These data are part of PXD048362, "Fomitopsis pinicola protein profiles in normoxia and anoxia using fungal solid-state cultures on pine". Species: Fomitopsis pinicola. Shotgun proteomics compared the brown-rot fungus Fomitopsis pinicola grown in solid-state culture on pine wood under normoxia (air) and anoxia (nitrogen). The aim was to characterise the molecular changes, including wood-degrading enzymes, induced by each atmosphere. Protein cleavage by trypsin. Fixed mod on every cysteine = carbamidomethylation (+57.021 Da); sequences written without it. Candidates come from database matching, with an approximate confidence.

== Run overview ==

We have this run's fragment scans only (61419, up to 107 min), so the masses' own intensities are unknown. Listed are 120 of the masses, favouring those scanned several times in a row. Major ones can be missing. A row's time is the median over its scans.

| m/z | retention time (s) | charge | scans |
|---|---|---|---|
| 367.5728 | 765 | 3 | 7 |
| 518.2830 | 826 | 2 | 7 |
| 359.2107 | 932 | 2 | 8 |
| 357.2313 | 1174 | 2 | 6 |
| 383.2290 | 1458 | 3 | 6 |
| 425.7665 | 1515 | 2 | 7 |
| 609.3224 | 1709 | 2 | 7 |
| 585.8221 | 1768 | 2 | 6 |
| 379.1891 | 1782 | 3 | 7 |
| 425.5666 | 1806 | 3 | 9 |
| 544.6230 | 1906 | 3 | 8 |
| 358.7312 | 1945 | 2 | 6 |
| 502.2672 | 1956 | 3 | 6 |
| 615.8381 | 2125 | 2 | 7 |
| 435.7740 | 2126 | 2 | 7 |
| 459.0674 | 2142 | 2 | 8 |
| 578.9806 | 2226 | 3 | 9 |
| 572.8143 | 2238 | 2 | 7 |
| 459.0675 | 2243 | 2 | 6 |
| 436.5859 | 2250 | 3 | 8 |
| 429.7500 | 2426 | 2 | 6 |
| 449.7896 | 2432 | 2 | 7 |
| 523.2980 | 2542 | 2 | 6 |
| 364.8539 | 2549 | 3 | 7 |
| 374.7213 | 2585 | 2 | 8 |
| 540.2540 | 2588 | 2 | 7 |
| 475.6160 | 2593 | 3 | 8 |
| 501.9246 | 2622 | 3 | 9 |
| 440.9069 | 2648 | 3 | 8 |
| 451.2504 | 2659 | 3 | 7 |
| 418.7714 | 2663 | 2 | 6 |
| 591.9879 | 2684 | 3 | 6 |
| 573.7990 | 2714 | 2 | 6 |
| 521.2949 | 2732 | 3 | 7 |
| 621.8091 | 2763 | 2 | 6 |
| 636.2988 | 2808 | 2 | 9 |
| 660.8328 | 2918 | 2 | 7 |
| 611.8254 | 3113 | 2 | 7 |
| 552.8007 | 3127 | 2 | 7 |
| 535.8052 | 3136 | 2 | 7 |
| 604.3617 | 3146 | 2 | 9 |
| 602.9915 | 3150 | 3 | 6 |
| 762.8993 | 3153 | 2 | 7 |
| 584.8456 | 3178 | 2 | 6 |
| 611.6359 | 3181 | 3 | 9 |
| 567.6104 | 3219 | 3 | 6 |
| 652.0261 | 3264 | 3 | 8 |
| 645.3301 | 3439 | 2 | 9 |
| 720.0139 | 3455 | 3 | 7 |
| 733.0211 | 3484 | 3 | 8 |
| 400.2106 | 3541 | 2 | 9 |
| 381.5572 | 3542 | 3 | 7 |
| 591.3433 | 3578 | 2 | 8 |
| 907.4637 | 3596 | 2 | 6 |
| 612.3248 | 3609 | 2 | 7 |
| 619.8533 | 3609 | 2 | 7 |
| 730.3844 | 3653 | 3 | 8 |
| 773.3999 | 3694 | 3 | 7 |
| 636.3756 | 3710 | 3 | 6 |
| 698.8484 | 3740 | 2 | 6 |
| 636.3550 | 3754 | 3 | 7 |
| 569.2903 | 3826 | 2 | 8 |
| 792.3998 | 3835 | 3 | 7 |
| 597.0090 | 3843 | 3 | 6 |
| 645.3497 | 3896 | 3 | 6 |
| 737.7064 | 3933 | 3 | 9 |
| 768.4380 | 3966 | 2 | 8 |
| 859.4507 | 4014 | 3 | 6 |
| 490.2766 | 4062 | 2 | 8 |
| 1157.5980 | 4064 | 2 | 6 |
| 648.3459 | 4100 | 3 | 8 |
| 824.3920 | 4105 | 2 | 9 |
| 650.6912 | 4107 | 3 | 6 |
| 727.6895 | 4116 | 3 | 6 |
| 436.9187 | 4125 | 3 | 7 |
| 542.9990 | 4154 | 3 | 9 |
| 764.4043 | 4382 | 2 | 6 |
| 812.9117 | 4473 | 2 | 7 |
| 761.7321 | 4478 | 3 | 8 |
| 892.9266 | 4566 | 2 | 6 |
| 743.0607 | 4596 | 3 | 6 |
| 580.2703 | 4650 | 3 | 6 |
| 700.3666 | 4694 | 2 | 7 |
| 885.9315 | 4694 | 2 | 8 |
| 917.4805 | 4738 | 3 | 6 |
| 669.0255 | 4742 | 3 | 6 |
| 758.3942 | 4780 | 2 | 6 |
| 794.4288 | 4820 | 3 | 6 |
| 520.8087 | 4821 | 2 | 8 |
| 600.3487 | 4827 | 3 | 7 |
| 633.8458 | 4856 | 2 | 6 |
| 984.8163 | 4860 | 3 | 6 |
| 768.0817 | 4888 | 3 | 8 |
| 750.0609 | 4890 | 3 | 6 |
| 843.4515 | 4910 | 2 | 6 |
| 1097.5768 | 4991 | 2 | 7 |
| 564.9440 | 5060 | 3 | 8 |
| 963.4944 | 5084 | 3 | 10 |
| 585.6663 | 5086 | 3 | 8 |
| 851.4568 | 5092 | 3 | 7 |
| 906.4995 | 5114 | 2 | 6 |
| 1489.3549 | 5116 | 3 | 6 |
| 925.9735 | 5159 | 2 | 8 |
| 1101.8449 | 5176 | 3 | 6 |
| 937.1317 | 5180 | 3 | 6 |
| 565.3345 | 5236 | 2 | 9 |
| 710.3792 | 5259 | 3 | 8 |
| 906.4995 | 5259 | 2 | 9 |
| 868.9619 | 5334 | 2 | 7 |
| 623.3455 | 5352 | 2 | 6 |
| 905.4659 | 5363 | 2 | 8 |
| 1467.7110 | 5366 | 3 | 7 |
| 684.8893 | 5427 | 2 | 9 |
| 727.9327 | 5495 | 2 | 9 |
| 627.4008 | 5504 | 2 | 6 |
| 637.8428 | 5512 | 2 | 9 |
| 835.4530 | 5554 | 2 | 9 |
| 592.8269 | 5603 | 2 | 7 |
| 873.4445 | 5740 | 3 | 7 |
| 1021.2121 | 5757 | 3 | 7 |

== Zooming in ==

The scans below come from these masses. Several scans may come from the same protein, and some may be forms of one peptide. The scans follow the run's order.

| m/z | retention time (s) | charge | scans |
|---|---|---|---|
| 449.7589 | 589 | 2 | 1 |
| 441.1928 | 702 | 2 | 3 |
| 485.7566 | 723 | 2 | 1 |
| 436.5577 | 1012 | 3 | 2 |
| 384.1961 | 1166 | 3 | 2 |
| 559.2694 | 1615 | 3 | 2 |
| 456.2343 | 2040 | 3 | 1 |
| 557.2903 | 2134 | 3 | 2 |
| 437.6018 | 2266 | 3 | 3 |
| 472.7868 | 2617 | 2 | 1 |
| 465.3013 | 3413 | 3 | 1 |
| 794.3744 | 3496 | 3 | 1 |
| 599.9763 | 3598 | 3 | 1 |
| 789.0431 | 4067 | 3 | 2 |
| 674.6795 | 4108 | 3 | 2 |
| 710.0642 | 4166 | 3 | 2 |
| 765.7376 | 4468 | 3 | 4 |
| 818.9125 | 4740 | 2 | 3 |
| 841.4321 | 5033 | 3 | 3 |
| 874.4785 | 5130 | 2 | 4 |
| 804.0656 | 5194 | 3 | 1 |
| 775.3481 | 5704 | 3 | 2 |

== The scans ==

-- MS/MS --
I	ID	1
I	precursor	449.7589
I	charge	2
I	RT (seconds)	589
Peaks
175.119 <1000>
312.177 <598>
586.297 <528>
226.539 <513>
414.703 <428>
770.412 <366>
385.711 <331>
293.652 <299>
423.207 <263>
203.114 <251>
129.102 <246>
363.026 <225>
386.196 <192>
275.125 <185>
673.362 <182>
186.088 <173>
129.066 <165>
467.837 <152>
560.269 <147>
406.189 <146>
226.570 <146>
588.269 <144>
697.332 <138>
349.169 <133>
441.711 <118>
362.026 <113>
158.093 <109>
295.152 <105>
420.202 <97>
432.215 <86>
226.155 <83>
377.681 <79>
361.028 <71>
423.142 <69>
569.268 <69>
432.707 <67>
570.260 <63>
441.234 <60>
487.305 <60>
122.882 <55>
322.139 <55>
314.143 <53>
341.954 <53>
Interpreted peaks: 175.119 y1 | 673.362 y6 | 770.412 y7 | 385.711 y7++ | 226.155 b2 | 158.093 y1-NH3
Peptide matches: {"KPGESKPR": "strong"}
From: Septin-type G domain-containing protein (FOMPIDRAFT_1170470, S8DQJ7, Fomitopsis schrenkii)

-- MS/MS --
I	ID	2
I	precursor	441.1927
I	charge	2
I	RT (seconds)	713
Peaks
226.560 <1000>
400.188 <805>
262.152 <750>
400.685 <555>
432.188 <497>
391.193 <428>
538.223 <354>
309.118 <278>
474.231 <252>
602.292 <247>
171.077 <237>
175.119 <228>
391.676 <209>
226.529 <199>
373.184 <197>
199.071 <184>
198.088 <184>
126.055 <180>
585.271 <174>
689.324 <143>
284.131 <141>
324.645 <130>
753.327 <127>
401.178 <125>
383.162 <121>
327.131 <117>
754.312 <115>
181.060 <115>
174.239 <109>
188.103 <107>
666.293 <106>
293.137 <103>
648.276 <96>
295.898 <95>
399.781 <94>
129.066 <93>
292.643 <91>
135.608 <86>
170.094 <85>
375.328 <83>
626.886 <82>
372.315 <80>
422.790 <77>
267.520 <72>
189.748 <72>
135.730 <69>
Interpreted peaks: 175.119 y1 | 262.152 y2 | 391.193 y3 | 538.223 y4 | 666.293 y5 | 753.327 y6 | 373.184 y3-H2O | 474.231 y4-CH4SO | 602.292 y5-CH4SO | 648.276 y5-H2O | 324.645 y5-H2O++ | 689.324 y6-CH4SO | 198.088 b2-H2O | 199.071 b2-NH3 | 327.131 b3-NH3 | 188.103 a2 | 432.188 parent-H2O++
Peptide matches: {"QSQM(ox)ESR": "very strong"}
From: Septin-type G domain-containing protein (FOMPIDRAFT_1170470, S8DQJ7, Fomitopsis schrenkii)

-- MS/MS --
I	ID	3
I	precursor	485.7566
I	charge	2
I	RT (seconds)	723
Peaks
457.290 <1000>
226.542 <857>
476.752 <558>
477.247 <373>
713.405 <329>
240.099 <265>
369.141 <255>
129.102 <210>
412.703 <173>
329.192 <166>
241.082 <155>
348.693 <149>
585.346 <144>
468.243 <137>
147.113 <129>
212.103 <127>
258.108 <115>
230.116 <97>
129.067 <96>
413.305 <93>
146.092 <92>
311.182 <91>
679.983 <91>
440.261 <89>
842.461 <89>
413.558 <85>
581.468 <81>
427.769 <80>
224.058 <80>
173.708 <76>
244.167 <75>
Interpreted peaks: 147.113 y1 | 457.290 y4 | 585.346 y5 | 713.405 y6 | 258.108 b2 | 412.703 b7++ | 129.102 y1-H2O | 440.261 y4-NH3 | 348.693 y6-NH3++ | 240.099 b2-H2O | 241.082 b2-NH3 | 369.141 b3-NH3 | 230.116 a2 | 476.752 parent-H2O++ | 477.247 parent-NH3++ | 311.182 internal PGR
Peptide matches: {"QEQQPGRK": "very strong"}
From: Septin-type G domain-containing protein (FOMPIDRAFT_1170470, S8DQJ7, Fomitopsis schrenkii)

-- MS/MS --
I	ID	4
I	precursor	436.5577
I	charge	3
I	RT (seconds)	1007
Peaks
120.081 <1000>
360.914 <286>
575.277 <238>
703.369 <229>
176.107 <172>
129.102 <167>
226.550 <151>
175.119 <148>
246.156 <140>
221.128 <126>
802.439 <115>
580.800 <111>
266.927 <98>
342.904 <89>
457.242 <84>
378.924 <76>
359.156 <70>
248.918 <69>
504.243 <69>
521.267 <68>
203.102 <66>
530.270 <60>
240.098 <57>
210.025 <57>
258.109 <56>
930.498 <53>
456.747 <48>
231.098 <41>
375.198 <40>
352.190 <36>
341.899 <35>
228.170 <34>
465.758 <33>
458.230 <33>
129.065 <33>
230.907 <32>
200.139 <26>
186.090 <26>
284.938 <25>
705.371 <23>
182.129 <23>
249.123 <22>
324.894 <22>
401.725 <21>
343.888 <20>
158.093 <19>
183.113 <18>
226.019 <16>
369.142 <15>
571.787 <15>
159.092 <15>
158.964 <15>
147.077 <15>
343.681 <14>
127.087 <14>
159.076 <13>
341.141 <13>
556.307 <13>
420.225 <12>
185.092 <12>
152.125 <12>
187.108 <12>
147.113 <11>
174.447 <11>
Interpreted peaks: 175.119 y1 | 246.156 y2 | 375.198 y3 | 504.243 y4 | 575.277 y5 | 703.369 y6 | 352.190 y6++ | 802.439 y7 | 401.725 y7++ | 930.498 y8 | 465.758 y8++ | 530.270 y9++ | 580.800 y10++ | 249.123 b2 | 158.093 y1-NH3 | 343.681 y6-NH3++ | 456.747 y8-H2O++ | 457.242 y8-NH3++ | 521.267 y9-H2O++ | 571.787 y10-H2O++ | 458.230 b8-H2O++ | 221.128 a2 | 200.139 internal KA | 203.102 internal TE-CO | 228.170 internal VK | 231.098 internal TE | 240.098 internal EQ-H2O | 258.109 internal EQ | 359.156 internal TEQ | 120.081 imm F
Peptide matches: {"FTEQVKAEEAR": "very strong"}
From: Septin-type G domain-containing protein (FOMPIDRAFT_1170470, S8DQJ7, Fomitopsis schrenkii)

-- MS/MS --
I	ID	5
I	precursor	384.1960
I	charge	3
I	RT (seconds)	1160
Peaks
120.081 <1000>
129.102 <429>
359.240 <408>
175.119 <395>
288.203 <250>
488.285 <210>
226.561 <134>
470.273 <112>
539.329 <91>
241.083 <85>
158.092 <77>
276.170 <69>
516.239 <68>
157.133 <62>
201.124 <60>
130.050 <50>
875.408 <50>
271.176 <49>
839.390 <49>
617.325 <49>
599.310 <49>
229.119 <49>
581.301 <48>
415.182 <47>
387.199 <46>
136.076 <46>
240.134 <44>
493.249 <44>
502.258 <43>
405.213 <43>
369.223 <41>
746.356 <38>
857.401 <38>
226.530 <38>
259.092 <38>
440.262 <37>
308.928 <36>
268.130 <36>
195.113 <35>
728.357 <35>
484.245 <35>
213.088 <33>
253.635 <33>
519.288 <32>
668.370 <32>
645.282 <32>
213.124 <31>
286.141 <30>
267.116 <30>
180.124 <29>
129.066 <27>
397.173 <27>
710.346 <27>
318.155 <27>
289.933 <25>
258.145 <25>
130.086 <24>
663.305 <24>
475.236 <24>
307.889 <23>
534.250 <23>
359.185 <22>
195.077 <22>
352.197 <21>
Interpreted peaks: 175.119 y1 | 288.203 y2 | 359.240 y3 | 180.124 y3++ | 488.285 y4 | 617.325 y5 | 875.408 y7 | 502.258 y8++ | 276.170 b2 | 405.213 b3 | 534.250 b4 | 158.092 y1-NH3 | 271.176 y2-NH3 | 470.273 y4-H2O | 599.310 y5-H2O | 728.357 y6-H2O | 857.401 y7-H2O | 493.249 y8-H2O++ | 387.199 b3-H2O | 516.239 b4-H2O | 645.282 b5-H2O | 240.134 internal KE-H2O | 241.083 internal EE-H2O | 258.145 internal KE | 259.092 internal EE | 120.081 imm F
Peptide matches: {"FKEEEEALR": "very strong"}
From: Septin-type G domain-containing protein (FOMPIDRAFT_1170470, S8DQJ7, Fomitopsis schrenkii)

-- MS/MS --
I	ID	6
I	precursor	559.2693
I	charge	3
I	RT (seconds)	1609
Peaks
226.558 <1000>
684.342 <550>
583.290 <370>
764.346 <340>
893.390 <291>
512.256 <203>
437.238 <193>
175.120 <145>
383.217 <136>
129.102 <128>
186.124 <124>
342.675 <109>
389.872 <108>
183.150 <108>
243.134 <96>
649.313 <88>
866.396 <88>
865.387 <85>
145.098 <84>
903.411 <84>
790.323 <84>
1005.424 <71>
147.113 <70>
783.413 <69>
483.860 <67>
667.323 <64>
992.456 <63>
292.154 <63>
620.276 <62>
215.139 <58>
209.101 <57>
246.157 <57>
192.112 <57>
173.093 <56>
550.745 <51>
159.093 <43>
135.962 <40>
Interpreted peaks: 175.120 y1 | 246.157 y2 | 383.217 y3 | 192.112 y3++ | 512.256 y4 | 583.290 y5 | 292.154 y5++ | 684.342 y6 | 342.675 y6++ | 783.413 y7 | 620.276 y11++ | 437.238 b4 | 649.313 b6 | 764.346 b7 | 893.390 b8 | 992.456 b9 | 667.323 y6-NH3 | 145.098 internal TA-CO | 173.093 internal TA | 209.101 internal HA | 215.139 internal IE-CO | 243.134 internal IE
Peptide matches: {"PPIEPDDEVTAEHAR": "very strong"}
From: Septin-type G domain-containing protein (FOMPIDRAFT_1170470, S8DQJ7, Fomitopsis schrenkii)

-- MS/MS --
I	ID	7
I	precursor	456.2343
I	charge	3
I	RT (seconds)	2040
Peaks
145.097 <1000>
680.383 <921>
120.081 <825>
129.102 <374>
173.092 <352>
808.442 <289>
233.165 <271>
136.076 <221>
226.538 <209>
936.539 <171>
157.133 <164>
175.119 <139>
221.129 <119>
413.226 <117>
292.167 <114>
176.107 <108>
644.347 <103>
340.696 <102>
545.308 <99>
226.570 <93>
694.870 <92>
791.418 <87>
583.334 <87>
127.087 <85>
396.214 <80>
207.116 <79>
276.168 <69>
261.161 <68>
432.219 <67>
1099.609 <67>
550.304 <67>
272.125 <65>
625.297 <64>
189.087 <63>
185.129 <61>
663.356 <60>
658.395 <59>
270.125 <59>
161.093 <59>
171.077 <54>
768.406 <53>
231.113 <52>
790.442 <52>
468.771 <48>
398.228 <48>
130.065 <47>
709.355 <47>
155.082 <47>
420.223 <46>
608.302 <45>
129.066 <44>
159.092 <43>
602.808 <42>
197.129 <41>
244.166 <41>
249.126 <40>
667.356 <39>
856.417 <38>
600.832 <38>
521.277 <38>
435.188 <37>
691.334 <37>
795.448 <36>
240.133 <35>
Interpreted peaks: 175.119 y1 | 432.219 y3 | 545.308 y4 | 658.395 y5 | 795.448 y6 | 398.228 y6++ | 159.092 imm W
Peptide matches: {"QWEQHLIQER": "strong"}
From: Septin-type G domain-containing protein (FOMPIDRAFT_1170470, S8DQJ7, Fomitopsis schrenkii)

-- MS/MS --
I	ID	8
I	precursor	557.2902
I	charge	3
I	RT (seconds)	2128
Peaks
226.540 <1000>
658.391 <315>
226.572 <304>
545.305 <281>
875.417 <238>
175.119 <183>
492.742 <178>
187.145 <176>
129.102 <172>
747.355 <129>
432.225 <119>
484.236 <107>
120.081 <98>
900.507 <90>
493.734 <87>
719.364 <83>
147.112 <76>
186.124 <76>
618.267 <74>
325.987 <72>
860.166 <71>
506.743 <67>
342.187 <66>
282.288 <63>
Relative to scan 7, this peptide measures about 303.17 Da heavier. Shared peaks include scan 7's y1, y3, y4 and y5.
Interpreted peaks: 175.119 y1 | 432.225 y3 | 545.305 y4 | 658.391 y5 | 747.355 b5 | 875.417 b6 | 506.743 b7++ | 719.364 a5 | 120.081 imm F
Peptide matches: {"FRQWEQHLIQER": "very strong"}
From: Septin-type G domain-containing protein (FOMPIDRAFT_1170470, S8DQJ7, Fomitopsis schrenkii)

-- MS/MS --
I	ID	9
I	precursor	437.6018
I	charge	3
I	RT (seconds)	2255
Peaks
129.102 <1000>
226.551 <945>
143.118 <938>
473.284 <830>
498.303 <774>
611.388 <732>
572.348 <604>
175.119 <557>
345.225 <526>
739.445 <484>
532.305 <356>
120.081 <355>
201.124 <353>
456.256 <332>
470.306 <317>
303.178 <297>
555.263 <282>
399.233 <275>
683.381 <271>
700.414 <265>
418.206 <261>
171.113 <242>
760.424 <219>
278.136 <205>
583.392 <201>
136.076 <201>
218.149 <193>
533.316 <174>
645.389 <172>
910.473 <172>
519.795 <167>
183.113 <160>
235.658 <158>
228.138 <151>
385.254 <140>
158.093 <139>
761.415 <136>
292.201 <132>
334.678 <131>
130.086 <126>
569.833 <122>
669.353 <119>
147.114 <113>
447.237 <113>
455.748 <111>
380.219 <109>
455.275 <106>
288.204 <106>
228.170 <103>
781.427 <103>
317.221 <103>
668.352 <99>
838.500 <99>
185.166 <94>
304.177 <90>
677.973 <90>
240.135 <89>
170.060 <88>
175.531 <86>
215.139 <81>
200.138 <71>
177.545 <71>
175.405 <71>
Interpreted peaks: 175.119 y1 | 288.204 y2 | 345.225 y3 | 473.284 y4 | 572.348 y5 | 700.414 y6 | 399.233 b3 | 498.303 b4 | 611.388 b5 | 739.445 b6 | 838.500 b7 | 158.093 y1-NH3 | 455.275 y4-H2O | 456.256 y4-NH3 | 683.381 y6-NH3 | 470.306 a4 | 583.392 a5
Peptide matches: {"IREVIQVQGIR": "very strong"}
From: Septin-type G domain-containing protein (FOMPIDRAFT_1170470, S8DQJ7, Fomitopsis schrenkii)
Another precursor seems to contribute: GIVKEIIHDAGR [z=3] - 171.113 b2 | 303.178 y3 | 418.206 y4 | 555.263 y5 | 668.352 y6 | 781.427 y7 | 910.473 y8

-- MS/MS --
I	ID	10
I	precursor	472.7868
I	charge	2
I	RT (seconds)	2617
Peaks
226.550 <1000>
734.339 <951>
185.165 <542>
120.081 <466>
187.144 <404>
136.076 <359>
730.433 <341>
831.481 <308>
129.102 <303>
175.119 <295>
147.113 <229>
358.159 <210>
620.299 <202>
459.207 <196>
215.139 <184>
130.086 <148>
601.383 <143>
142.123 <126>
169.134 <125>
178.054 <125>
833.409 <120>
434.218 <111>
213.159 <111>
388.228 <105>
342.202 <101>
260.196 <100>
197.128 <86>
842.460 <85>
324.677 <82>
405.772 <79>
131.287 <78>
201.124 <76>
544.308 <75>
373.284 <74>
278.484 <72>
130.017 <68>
Interpreted peaks: 147.113 y1 | 260.196 y2 | 373.284 y3 | 730.433 y6 | 831.481 y7 | 215.139 b2 | 129.102 y1-H2O | 130.086 y1-NH3 | 197.128 b2-H2O | 187.144 a2 | 342.202 internal VEI | 358.159 internal EVE | 459.207 internal TEVE
Peptide matches: {"LTEVEIIK": "very strong"}
From: Septin-type G domain-containing protein (FOMPIDRAFT_1170470, S8DQJ7, Fomitopsis schrenkii)

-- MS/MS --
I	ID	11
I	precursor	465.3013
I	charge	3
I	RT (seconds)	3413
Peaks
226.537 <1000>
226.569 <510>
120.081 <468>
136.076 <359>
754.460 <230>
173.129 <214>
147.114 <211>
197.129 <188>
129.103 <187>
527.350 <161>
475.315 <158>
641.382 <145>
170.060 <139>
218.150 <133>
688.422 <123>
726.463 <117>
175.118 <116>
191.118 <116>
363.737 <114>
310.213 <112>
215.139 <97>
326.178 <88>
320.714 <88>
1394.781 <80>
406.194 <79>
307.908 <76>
Interpreted peaks: 147.114 y1 | 218.150 y2 | 641.382 b6 | 754.460 b7 | 129.103 y1-H2O | 475.315 y9-NH3++ | 726.463 a7
Peptide matches: {"LGTRVNLIPVIAK": "strong"}
From: Septin-type G domain-containing protein (FOMPIDRAFT_1170470, S8DQJ7, Fomitopsis schrenkii)

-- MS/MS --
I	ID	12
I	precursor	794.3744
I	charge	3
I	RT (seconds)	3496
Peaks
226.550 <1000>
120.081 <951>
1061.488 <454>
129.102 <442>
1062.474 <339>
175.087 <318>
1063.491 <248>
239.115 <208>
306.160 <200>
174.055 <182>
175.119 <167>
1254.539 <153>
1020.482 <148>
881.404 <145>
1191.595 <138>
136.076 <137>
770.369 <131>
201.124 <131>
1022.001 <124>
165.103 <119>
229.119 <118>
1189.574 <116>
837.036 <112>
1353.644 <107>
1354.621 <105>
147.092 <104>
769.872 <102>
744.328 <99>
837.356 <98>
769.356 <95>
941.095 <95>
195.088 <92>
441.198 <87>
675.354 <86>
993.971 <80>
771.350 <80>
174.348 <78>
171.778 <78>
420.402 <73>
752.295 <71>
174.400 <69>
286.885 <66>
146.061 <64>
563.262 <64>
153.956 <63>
Interpreted peaks: 175.119 y1 | 744.328 y5 | 881.404 y6 | 441.198 y6++ | 771.350 y12++ | 239.115 b2 | 563.262 y4-H2O | 1063.491 y17-NH3++ | 136.076 imm Y
Peptide matches: {"THM(ox)LDLISTTEEIHYENYR": "strong"}
From: Septin-type G domain-containing protein (FOMPIDRAFT_1170470, S8DQJ7, Fomitopsis schrenkii)

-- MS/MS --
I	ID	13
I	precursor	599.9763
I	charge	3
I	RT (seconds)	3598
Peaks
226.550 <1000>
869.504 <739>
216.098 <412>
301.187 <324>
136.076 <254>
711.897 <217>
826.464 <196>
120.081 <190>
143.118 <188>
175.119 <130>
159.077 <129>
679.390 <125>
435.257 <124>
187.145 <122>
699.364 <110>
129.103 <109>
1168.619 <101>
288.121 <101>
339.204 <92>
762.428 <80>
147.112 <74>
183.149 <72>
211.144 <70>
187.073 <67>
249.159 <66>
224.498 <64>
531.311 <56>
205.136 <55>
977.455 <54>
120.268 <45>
Interpreted peaks: 175.119 y1 | 679.390 y5 | 826.464 y6 | 1168.619 y9 | 699.364 y11++ | 187.073 b2 | 288.121 b3 | 159.077 a2 | 120.081 imm F
Peptide matches: {"ADTLTQNDLFTFKQR": "very strong"}
From: Septin-type G domain-containing protein (FOMPIDRAFT_1170470, S8DQJ7, Fomitopsis schrenkii)

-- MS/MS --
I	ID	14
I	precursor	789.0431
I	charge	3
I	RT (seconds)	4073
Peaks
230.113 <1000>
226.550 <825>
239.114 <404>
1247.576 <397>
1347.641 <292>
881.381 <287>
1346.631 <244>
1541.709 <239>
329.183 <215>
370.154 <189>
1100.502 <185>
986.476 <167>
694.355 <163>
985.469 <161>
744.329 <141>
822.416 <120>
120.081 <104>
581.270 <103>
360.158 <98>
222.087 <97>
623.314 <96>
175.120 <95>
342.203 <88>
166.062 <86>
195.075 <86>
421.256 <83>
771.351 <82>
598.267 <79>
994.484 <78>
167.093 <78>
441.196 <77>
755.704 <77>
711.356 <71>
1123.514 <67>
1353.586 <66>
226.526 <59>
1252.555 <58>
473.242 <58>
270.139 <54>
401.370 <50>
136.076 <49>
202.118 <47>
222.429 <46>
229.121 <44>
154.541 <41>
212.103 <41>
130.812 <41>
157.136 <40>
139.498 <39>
Relative to scan 12, the neutral mass is about 15.99 Da lighter. Shared peaks include scan 12's b2, y1, y5, y6++ and y12++.
Interpreted peaks: 175.120 y1 | 581.270 y4 | 744.329 y5 | 881.381 y6 | 441.196 y6++ | 994.484 y7 | 1123.514 y8 | 1252.555 y9 | 1353.586 y10 | 1541.709 y12 | 771.351 y12++ | 239.114 b2 | 370.154 b3 | 598.267 b5 | 711.356 b6 | 342.203 internal LDL | 360.158 internal MLD | 473.242 internal MLDL | 136.076 imm Y
Peptide matches: {"THMLDLISTTEEIHYENYR": "very strong"}
From: Septin-type G domain-containing protein (FOMPIDRAFT_1170470, S8DQJ7, Fomitopsis schrenkii)
Another precursor seems to contribute: TQVFDYQASDFVR [z=2] - 230.113 b2 | 329.183 b3 | 421.256 y3 | 623.314 y5 | 694.355 y6 | 822.416 y7 | 985.469 y8 | 1100.502 y9 | 1247.576 y10 | 1346.631 y11

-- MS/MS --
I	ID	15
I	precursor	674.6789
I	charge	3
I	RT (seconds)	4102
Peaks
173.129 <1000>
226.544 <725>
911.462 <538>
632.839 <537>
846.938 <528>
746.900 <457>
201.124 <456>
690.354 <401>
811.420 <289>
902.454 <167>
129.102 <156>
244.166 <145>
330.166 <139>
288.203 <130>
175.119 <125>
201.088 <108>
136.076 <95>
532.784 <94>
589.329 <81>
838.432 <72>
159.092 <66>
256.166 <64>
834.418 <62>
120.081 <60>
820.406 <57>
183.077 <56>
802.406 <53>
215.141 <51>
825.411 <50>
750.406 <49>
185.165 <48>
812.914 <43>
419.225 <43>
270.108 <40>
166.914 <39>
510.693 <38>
Interpreted peaks: 175.119 y1 | 419.225 y8++ | 532.784 y10++ | 589.329 y11++ | 632.839 y12++ | 690.354 y13++ | 746.900 y14++ | 811.420 y15++ | 846.938 y16++ | 911.462 y17++ | 201.124 b2 | 330.166 b3 | 820.406 y8-NH3 | 802.406 y15-H2O++ | 838.432 y16-NH3++ | 902.454 y17-H2O++ | 173.129 a2 | 183.077 internal EA-H2O | 201.088 internal EA | 136.076 imm Y
Peptide matches: {"SLEAELDSLQVGYGR(me)GTGR": "moderate"}
From: Septin-type G domain-containing protein (FOMPIDRAFT_1170470, S8DQJ7, Fomitopsis schrenkii), if the peptide is right

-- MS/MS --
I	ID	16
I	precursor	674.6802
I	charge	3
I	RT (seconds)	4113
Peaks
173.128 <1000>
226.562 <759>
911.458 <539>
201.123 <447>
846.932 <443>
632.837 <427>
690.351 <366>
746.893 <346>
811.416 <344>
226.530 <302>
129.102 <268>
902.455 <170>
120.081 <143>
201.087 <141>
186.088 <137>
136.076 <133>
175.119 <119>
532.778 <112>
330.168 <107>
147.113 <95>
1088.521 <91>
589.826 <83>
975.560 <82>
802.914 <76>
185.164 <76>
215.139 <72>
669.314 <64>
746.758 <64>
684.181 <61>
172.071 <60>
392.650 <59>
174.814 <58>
Interpreted peaks: 175.119 y1 | 532.778 y10++ | 632.837 y12++ | 690.351 y13++ | 746.893 y14++ | 811.416 y15++ | 846.932 y16++ | 911.458 y17++ | 201.123 b2 | 330.168 b3 | 802.914 y15-NH3++ | 902.455 y17-H2O++ | 173.128 a2 | 201.087 internal EA | 136.076 imm Y
Peptide matches: {"SLEAELDSLQVGYGR(me)GTGR": "very weak"}
From: Septin-type G domain-containing protein (FOMPIDRAFT_1170470, S8DQJ7, Fomitopsis schrenkii), if the peptide is right

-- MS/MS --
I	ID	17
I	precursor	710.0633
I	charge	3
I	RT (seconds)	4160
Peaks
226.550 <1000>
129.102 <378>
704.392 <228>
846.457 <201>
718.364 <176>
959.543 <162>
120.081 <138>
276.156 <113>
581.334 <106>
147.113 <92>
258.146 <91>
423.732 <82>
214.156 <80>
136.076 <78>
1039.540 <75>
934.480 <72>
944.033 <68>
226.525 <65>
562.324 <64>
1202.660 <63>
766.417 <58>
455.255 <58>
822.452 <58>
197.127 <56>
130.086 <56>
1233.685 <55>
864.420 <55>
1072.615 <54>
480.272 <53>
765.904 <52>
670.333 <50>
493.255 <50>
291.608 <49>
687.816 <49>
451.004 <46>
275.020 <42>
Interpreted peaks: 147.113 y1 | 276.156 y2 | 718.364 y6 | 846.457 y7 | 423.732 y7++ | 959.543 y8 | 480.272 y8++ | 1072.615 y9 | 765.904 y13++ | 822.452 y14++ | 944.033 y16++ | 129.102 y1-H2O | 130.086 y1-NH3 | 258.146 y2-H2O | 581.334 b5-NH3 | 455.255 b8-H2O++ | 1039.540 b9-NH3 | 214.156 a2 | 704.392 parent-NH3+++
Peptide matches: {"QLDKLTEVEIIKAELEEK": "very strong"}
From: Septin-type G domain-containing protein (FOMPIDRAFT_1170470, S8DQJ7, Fomitopsis schrenkii)

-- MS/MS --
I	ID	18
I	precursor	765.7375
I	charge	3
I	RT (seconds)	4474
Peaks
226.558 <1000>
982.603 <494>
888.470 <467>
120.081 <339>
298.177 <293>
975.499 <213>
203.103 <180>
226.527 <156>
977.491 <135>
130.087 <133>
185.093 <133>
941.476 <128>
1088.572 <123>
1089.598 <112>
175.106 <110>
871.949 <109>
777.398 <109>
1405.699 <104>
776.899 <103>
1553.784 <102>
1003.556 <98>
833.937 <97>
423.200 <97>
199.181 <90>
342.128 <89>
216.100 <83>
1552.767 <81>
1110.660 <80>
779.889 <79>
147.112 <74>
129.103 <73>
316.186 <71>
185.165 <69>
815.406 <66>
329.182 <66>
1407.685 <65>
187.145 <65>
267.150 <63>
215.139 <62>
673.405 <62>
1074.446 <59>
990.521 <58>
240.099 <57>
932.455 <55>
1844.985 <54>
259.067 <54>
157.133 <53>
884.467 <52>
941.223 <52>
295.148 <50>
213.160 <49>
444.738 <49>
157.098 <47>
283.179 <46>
Interpreted peaks: 888.470 y7 | 444.738 y7++ | 975.499 y8 | 1088.572 y9 | 1405.699 y12 | 1552.767 y13 | 776.899 y13++ | 990.521 y17++ | 203.103 b2 | 316.186 b3 | 932.455 y16-NH3++ | 185.093 b2-H2O | 298.177 b3-H2O | 175.106 a2 | 329.182 internal NTL | 120.081 imm F | 777.398 y13++ M+1
Peptide matches: {"TTLVNTLFSTELSPPKNYNR": "strong"}
From: Septin-type G domain-containing protein (FOMPIDRAFT_1170470, S8DQJ7, Fomitopsis schrenkii)

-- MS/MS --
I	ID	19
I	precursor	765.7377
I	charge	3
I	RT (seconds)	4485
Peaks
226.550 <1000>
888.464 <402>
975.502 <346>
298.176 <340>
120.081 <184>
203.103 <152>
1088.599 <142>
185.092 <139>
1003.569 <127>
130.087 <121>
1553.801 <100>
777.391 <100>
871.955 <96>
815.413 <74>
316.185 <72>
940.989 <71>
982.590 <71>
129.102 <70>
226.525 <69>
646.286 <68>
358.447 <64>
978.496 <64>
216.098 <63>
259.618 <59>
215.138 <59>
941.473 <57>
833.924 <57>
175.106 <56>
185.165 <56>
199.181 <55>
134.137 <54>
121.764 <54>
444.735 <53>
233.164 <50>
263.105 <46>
The same precursor as scan 18 and at about the same time. Recurring here: scan 18's b2, b3, y7, y7++ and y8.
Interpreted peaks: 888.464 y7 | 444.735 y7++ | 975.502 y8 | 1088.599 y9 | 940.989 y16++ | 203.103 b2 | 316.185 b3 | 185.092 b2-H2O | 298.176 b3-H2O | 175.106 a2 | 215.138 internal TL | 216.098 internal NT | 120.081 imm F
Peptide matches: {"TTLVNTLFSTELSPPKNYNR": "strong"}
From: Septin-type G domain-containing protein (FOMPIDRAFT_1170470, S8DQJ7, Fomitopsis schrenkii)

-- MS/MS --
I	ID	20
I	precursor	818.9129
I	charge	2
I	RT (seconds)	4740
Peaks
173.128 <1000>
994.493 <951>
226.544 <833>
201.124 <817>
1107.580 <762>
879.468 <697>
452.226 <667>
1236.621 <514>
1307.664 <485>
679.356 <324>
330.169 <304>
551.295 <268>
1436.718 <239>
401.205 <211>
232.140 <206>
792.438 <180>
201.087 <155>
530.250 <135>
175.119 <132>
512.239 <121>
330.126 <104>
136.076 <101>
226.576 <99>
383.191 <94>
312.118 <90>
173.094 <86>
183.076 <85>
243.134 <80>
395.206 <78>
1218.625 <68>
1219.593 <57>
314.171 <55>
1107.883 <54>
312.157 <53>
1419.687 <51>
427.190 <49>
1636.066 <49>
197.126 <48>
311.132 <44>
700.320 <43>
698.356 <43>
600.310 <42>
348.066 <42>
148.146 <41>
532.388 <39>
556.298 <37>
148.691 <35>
Interpreted peaks: 175.119 y1 | 232.140 y2 | 395.206 y3 | 452.226 y4 | 551.295 y5 | 679.356 y6 | 792.438 y7 | 879.468 y8 | 994.493 y9 | 1107.580 y10 | 1236.621 y11 | 1307.664 y12 | 1436.718 y13 | 201.124 b2 | 330.169 b3 | 401.205 b4 | 530.250 b5 | 1218.625 y11-H2O | 1219.593 y11-NH3 | 1419.687 y13-NH3 | 312.157 b3-H2O | 383.191 b4-H2O | 512.239 b5-H2O | 173.128 a2 | 173.094 internal EA-CO | 183.076 internal EA-H2O | 201.087 internal EA | 243.134 internal LE | 314.171 internal LEA | 136.076 imm Y
Peptide matches: {"SLEAELDSLQVGYGR": "very strong"}
From: Septin-type G domain-containing protein (FOMPIDRAFT_1170470, S8DQJ7, Fomitopsis schrenkii)

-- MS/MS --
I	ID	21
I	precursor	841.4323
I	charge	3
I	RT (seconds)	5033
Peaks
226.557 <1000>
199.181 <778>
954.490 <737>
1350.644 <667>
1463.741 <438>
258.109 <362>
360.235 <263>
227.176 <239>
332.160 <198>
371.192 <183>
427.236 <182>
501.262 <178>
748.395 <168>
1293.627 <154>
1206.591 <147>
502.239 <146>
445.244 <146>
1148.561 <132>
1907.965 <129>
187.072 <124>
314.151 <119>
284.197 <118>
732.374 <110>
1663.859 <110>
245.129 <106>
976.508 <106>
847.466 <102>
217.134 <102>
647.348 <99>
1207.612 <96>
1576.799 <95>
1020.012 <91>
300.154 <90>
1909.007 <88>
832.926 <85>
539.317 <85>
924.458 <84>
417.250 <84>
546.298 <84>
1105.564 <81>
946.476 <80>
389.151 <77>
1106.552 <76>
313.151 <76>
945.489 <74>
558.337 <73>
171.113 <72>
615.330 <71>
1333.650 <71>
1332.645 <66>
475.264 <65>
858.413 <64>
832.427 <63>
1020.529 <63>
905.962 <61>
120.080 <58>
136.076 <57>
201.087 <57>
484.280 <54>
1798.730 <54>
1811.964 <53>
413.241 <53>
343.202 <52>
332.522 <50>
Interpreted peaks: 360.235 y3 | 475.264 y4 | 546.298 y5 | 647.348 y6 | 748.395 y7 | 847.466 y8 | 976.508 y9 | 1105.564 y10 | 1206.591 y11 | 1293.627 y12 | 1350.644 y13 | 1463.741 y14 | 732.374 y14++ | 1576.799 y15 | 1663.859 y16 | 832.427 y16++ | 905.962 y17++ | 1907.965 y18 | 954.490 y18++ | 1020.012 y19++ | 1148.561 y22++ | 227.176 b2 | 284.197 b3 | 413.241 b4 | 484.280 b5 | 946.476 b9 | 1332.645 y13-H2O | 945.489 y18-H2O++ | 199.181 a2 | 171.113 internal LG | 187.072 internal GE | 201.087 internal EA | 217.134 internal PF-CO | 245.129 internal PF | 258.109 internal GEA | 300.154 internal LGE | 314.151 internal PFS-H2O | 332.160 internal PFS | 371.192 internal LGEA | 389.151 internal GEAM | 445.244 internal PFSI | 120.080 imm F | 832.926 y16++ M+1 | 1333.650 y13-H2O M+1
Peptide matches: {"ILGEAMPFSIIGSTEEVTTADGRK": "very strong"}
From: Septin-type G domain-containing protein (FOMPIDRAFT_1170470, S8DQJ7, Fomitopsis schrenkii)

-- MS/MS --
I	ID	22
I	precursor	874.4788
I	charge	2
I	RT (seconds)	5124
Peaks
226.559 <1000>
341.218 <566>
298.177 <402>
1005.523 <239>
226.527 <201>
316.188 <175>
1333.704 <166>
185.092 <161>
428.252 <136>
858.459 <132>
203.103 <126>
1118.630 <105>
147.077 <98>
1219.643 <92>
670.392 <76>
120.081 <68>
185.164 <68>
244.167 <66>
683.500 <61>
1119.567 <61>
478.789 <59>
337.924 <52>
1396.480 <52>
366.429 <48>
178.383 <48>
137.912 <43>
Relative to scan 18, the neutral mass is about 547.25 Da lighter. The peaks in common include scan 18's b2 and b3. Moved by the same mass: scan 18's y7 to 341.218 (y3 here), y8 to 428.252 (y4 here), y12 to 858.459 (y8 here), y13 to 1005.523 (y9 here).
Interpreted peaks: 244.167 y2 | 341.218 y3 | 428.252 y4 | 858.459 y8 | 1005.523 y9 | 1118.630 y10 | 1219.643 y11 | 1333.704 y12 | 203.103 b2 | 316.188 b3 | 185.092 b2-H2O | 298.177 b3-H2O | 120.081 imm F
Peptide matches: {"TTLVNTLFSTELSPPK": "very strong"}
From: Septin-type G domain-containing protein (FOMPIDRAFT_1170470, S8DQJ7, Fomitopsis schrenkii)

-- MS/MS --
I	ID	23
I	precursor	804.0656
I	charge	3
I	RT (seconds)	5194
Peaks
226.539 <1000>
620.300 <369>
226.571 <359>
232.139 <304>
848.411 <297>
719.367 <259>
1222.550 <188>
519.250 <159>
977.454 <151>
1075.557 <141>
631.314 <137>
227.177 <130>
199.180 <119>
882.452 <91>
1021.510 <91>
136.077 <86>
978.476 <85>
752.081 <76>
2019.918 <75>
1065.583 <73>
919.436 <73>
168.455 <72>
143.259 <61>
Interpreted peaks: 232.139 y2 | 519.250 y5 | 620.300 y6 | 719.367 y7 | 848.411 y8 | 977.454 y9 | 1222.550 y12 | 227.177 b2 | 631.314 b6 | 1075.557 b10 | 199.180 a2
Peptide matches: {"ILGEAM(ox)PFSIIGSTEEVTTADGR": "strong"}
From: Septin-type G domain-containing protein (FOMPIDRAFT_1170470, S8DQJ7, Fomitopsis schrenkii)

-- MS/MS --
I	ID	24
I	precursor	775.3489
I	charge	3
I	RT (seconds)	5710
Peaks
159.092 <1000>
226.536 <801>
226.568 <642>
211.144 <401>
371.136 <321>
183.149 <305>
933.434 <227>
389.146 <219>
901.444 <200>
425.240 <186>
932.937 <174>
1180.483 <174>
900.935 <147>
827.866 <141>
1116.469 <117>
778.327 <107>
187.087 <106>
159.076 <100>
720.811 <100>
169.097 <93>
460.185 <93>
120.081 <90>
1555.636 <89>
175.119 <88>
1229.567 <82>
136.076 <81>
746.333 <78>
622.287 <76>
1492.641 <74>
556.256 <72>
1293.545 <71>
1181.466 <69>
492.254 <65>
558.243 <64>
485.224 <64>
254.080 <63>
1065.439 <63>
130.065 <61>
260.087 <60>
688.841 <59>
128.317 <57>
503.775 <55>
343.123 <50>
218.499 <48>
Interpreted peaks: 175.119 y1 | 485.224 y3 | 556.256 y4 | 1065.439 y8 | 1180.483 y9 | 1293.545 y10 | 720.811 y11++ | 1555.636 y12 | 778.327 y12++ | 827.866 y13++ | 932.937 y15++ | 389.146 b3 | 460.185 b4 | 492.254 y4-CH4SO | 1116.469 y9-CH4SO | 746.333 y12-CH4SO++ | 900.935 y15-CH4SO++ | 371.136 b3-H2O | 169.097 internal AP | 183.149 internal PI-CO | 211.144 internal PI | 425.240 internal PIVD | 120.081 imm F | 136.076 imm Y | 159.092 imm W | 901.444 y15-CH4SO++ M+1 | 933.434 y15++ M+1
Peptide matches: {"DSWAPIVDFIDDQHEAYM(ox)R": "very strong"}
From: Septin-type G domain-containing protein (FOMPIDRAFT_1170470, S8DQJ7, Fomitopsis schrenkii)

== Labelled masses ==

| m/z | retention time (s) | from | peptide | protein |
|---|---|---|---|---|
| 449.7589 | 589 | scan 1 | KPGESKPR | Septin-type G domain-containing protein (S8DQJ7) |
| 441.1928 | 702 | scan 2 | QSQM(ox)ESR | Septin-type G domain-containing protein (S8DQJ7) |
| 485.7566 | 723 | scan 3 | QEQQPGRK | Septin-type G domain-containing protein (S8DQJ7) |
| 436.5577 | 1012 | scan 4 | FTEQVKAEEAR | Septin-type G domain-containing protein (S8DQJ7) |
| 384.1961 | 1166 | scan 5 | FKEEEEALR | Septin-type G domain-containing protein (S8DQJ7) |
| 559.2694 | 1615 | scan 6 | PPIEPDDEVTAEHAR | Septin-type G domain-containing protein (S8DQJ7) |
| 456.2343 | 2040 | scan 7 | QWEQHLIQER | Septin-type G domain-containing protein (S8DQJ7) |
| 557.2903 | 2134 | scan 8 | FRQWEQHLIQER | Septin-type G domain-containing protein (S8DQJ7) |
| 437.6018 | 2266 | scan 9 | IREVIQVQGIR | Septin-type G domain-containing protein (S8DQJ7) |
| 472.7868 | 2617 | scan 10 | LTEVEIIK | Septin-type G domain-containing protein (S8DQJ7) |
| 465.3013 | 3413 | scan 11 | LGTRVNLIPVIAK | Septin-type G domain-containing protein (S8DQJ7) |
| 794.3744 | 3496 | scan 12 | THM(ox)LDLISTTEEIHYENYR | Septin-type G domain-containing protein (S8DQJ7) |
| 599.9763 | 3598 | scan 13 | ADTLTQNDLFTFKQR | Septin-type G domain-containing protein (S8DQJ7) |
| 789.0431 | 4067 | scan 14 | THMLDLISTTEEIHYENYR | Septin-type G domain-containing protein (S8DQJ7) |
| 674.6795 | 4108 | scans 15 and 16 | SLEAELDSLQVGYGR(me)GTGR (uncertain) | Septin-type G domain-containing protein (S8DQJ7), if the peptide is right |
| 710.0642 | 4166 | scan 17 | QLDKLTEVEIIKAELEEK | Septin-type G domain-containing protein (S8DQJ7) |
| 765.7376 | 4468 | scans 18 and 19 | TTLVNTLFSTELSPPKNYNR | Septin-type G domain-containing protein (S8DQJ7) |
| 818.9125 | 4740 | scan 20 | SLEAELDSLQVGYGR | Septin-type G domain-containing protein (S8DQJ7) |
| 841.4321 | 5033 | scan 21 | ILGEAMPFSIIGSTEEVTTADGRK | Septin-type G domain-containing protein (S8DQJ7) |
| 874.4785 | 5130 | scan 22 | TTLVNTLFSTELSPPK | Septin-type G domain-containing protein (S8DQJ7) |
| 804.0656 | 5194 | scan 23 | ILGEAM(ox)PFSIIGSTEEVTTADGR | Septin-type G domain-containing protein (S8DQJ7) |
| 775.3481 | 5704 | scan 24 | DSWAPIVDFIDDQHEAYM(ox)R | Septin-type G domain-containing protein (S8DQJ7) |

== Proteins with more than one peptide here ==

- Scans 1, 2, 3, 4, 5, 6, 7, 8, 9, 10, 11, 12, 13, 14, 17, 18, 19, 20, 21, 22, 23 and 24: 20 peptides of Septin-type G domain-containing protein (FOMPIDRAFT_1170470, S8DQJ7, Fomitopsis schrenkii). These scans cover residues 45-64, 69-86, 108-134, 166-204, 208-246, 277-310, 317-325, 328-350 and 366-380 of its 385 residues. Scans 15 and 16 may belong here too.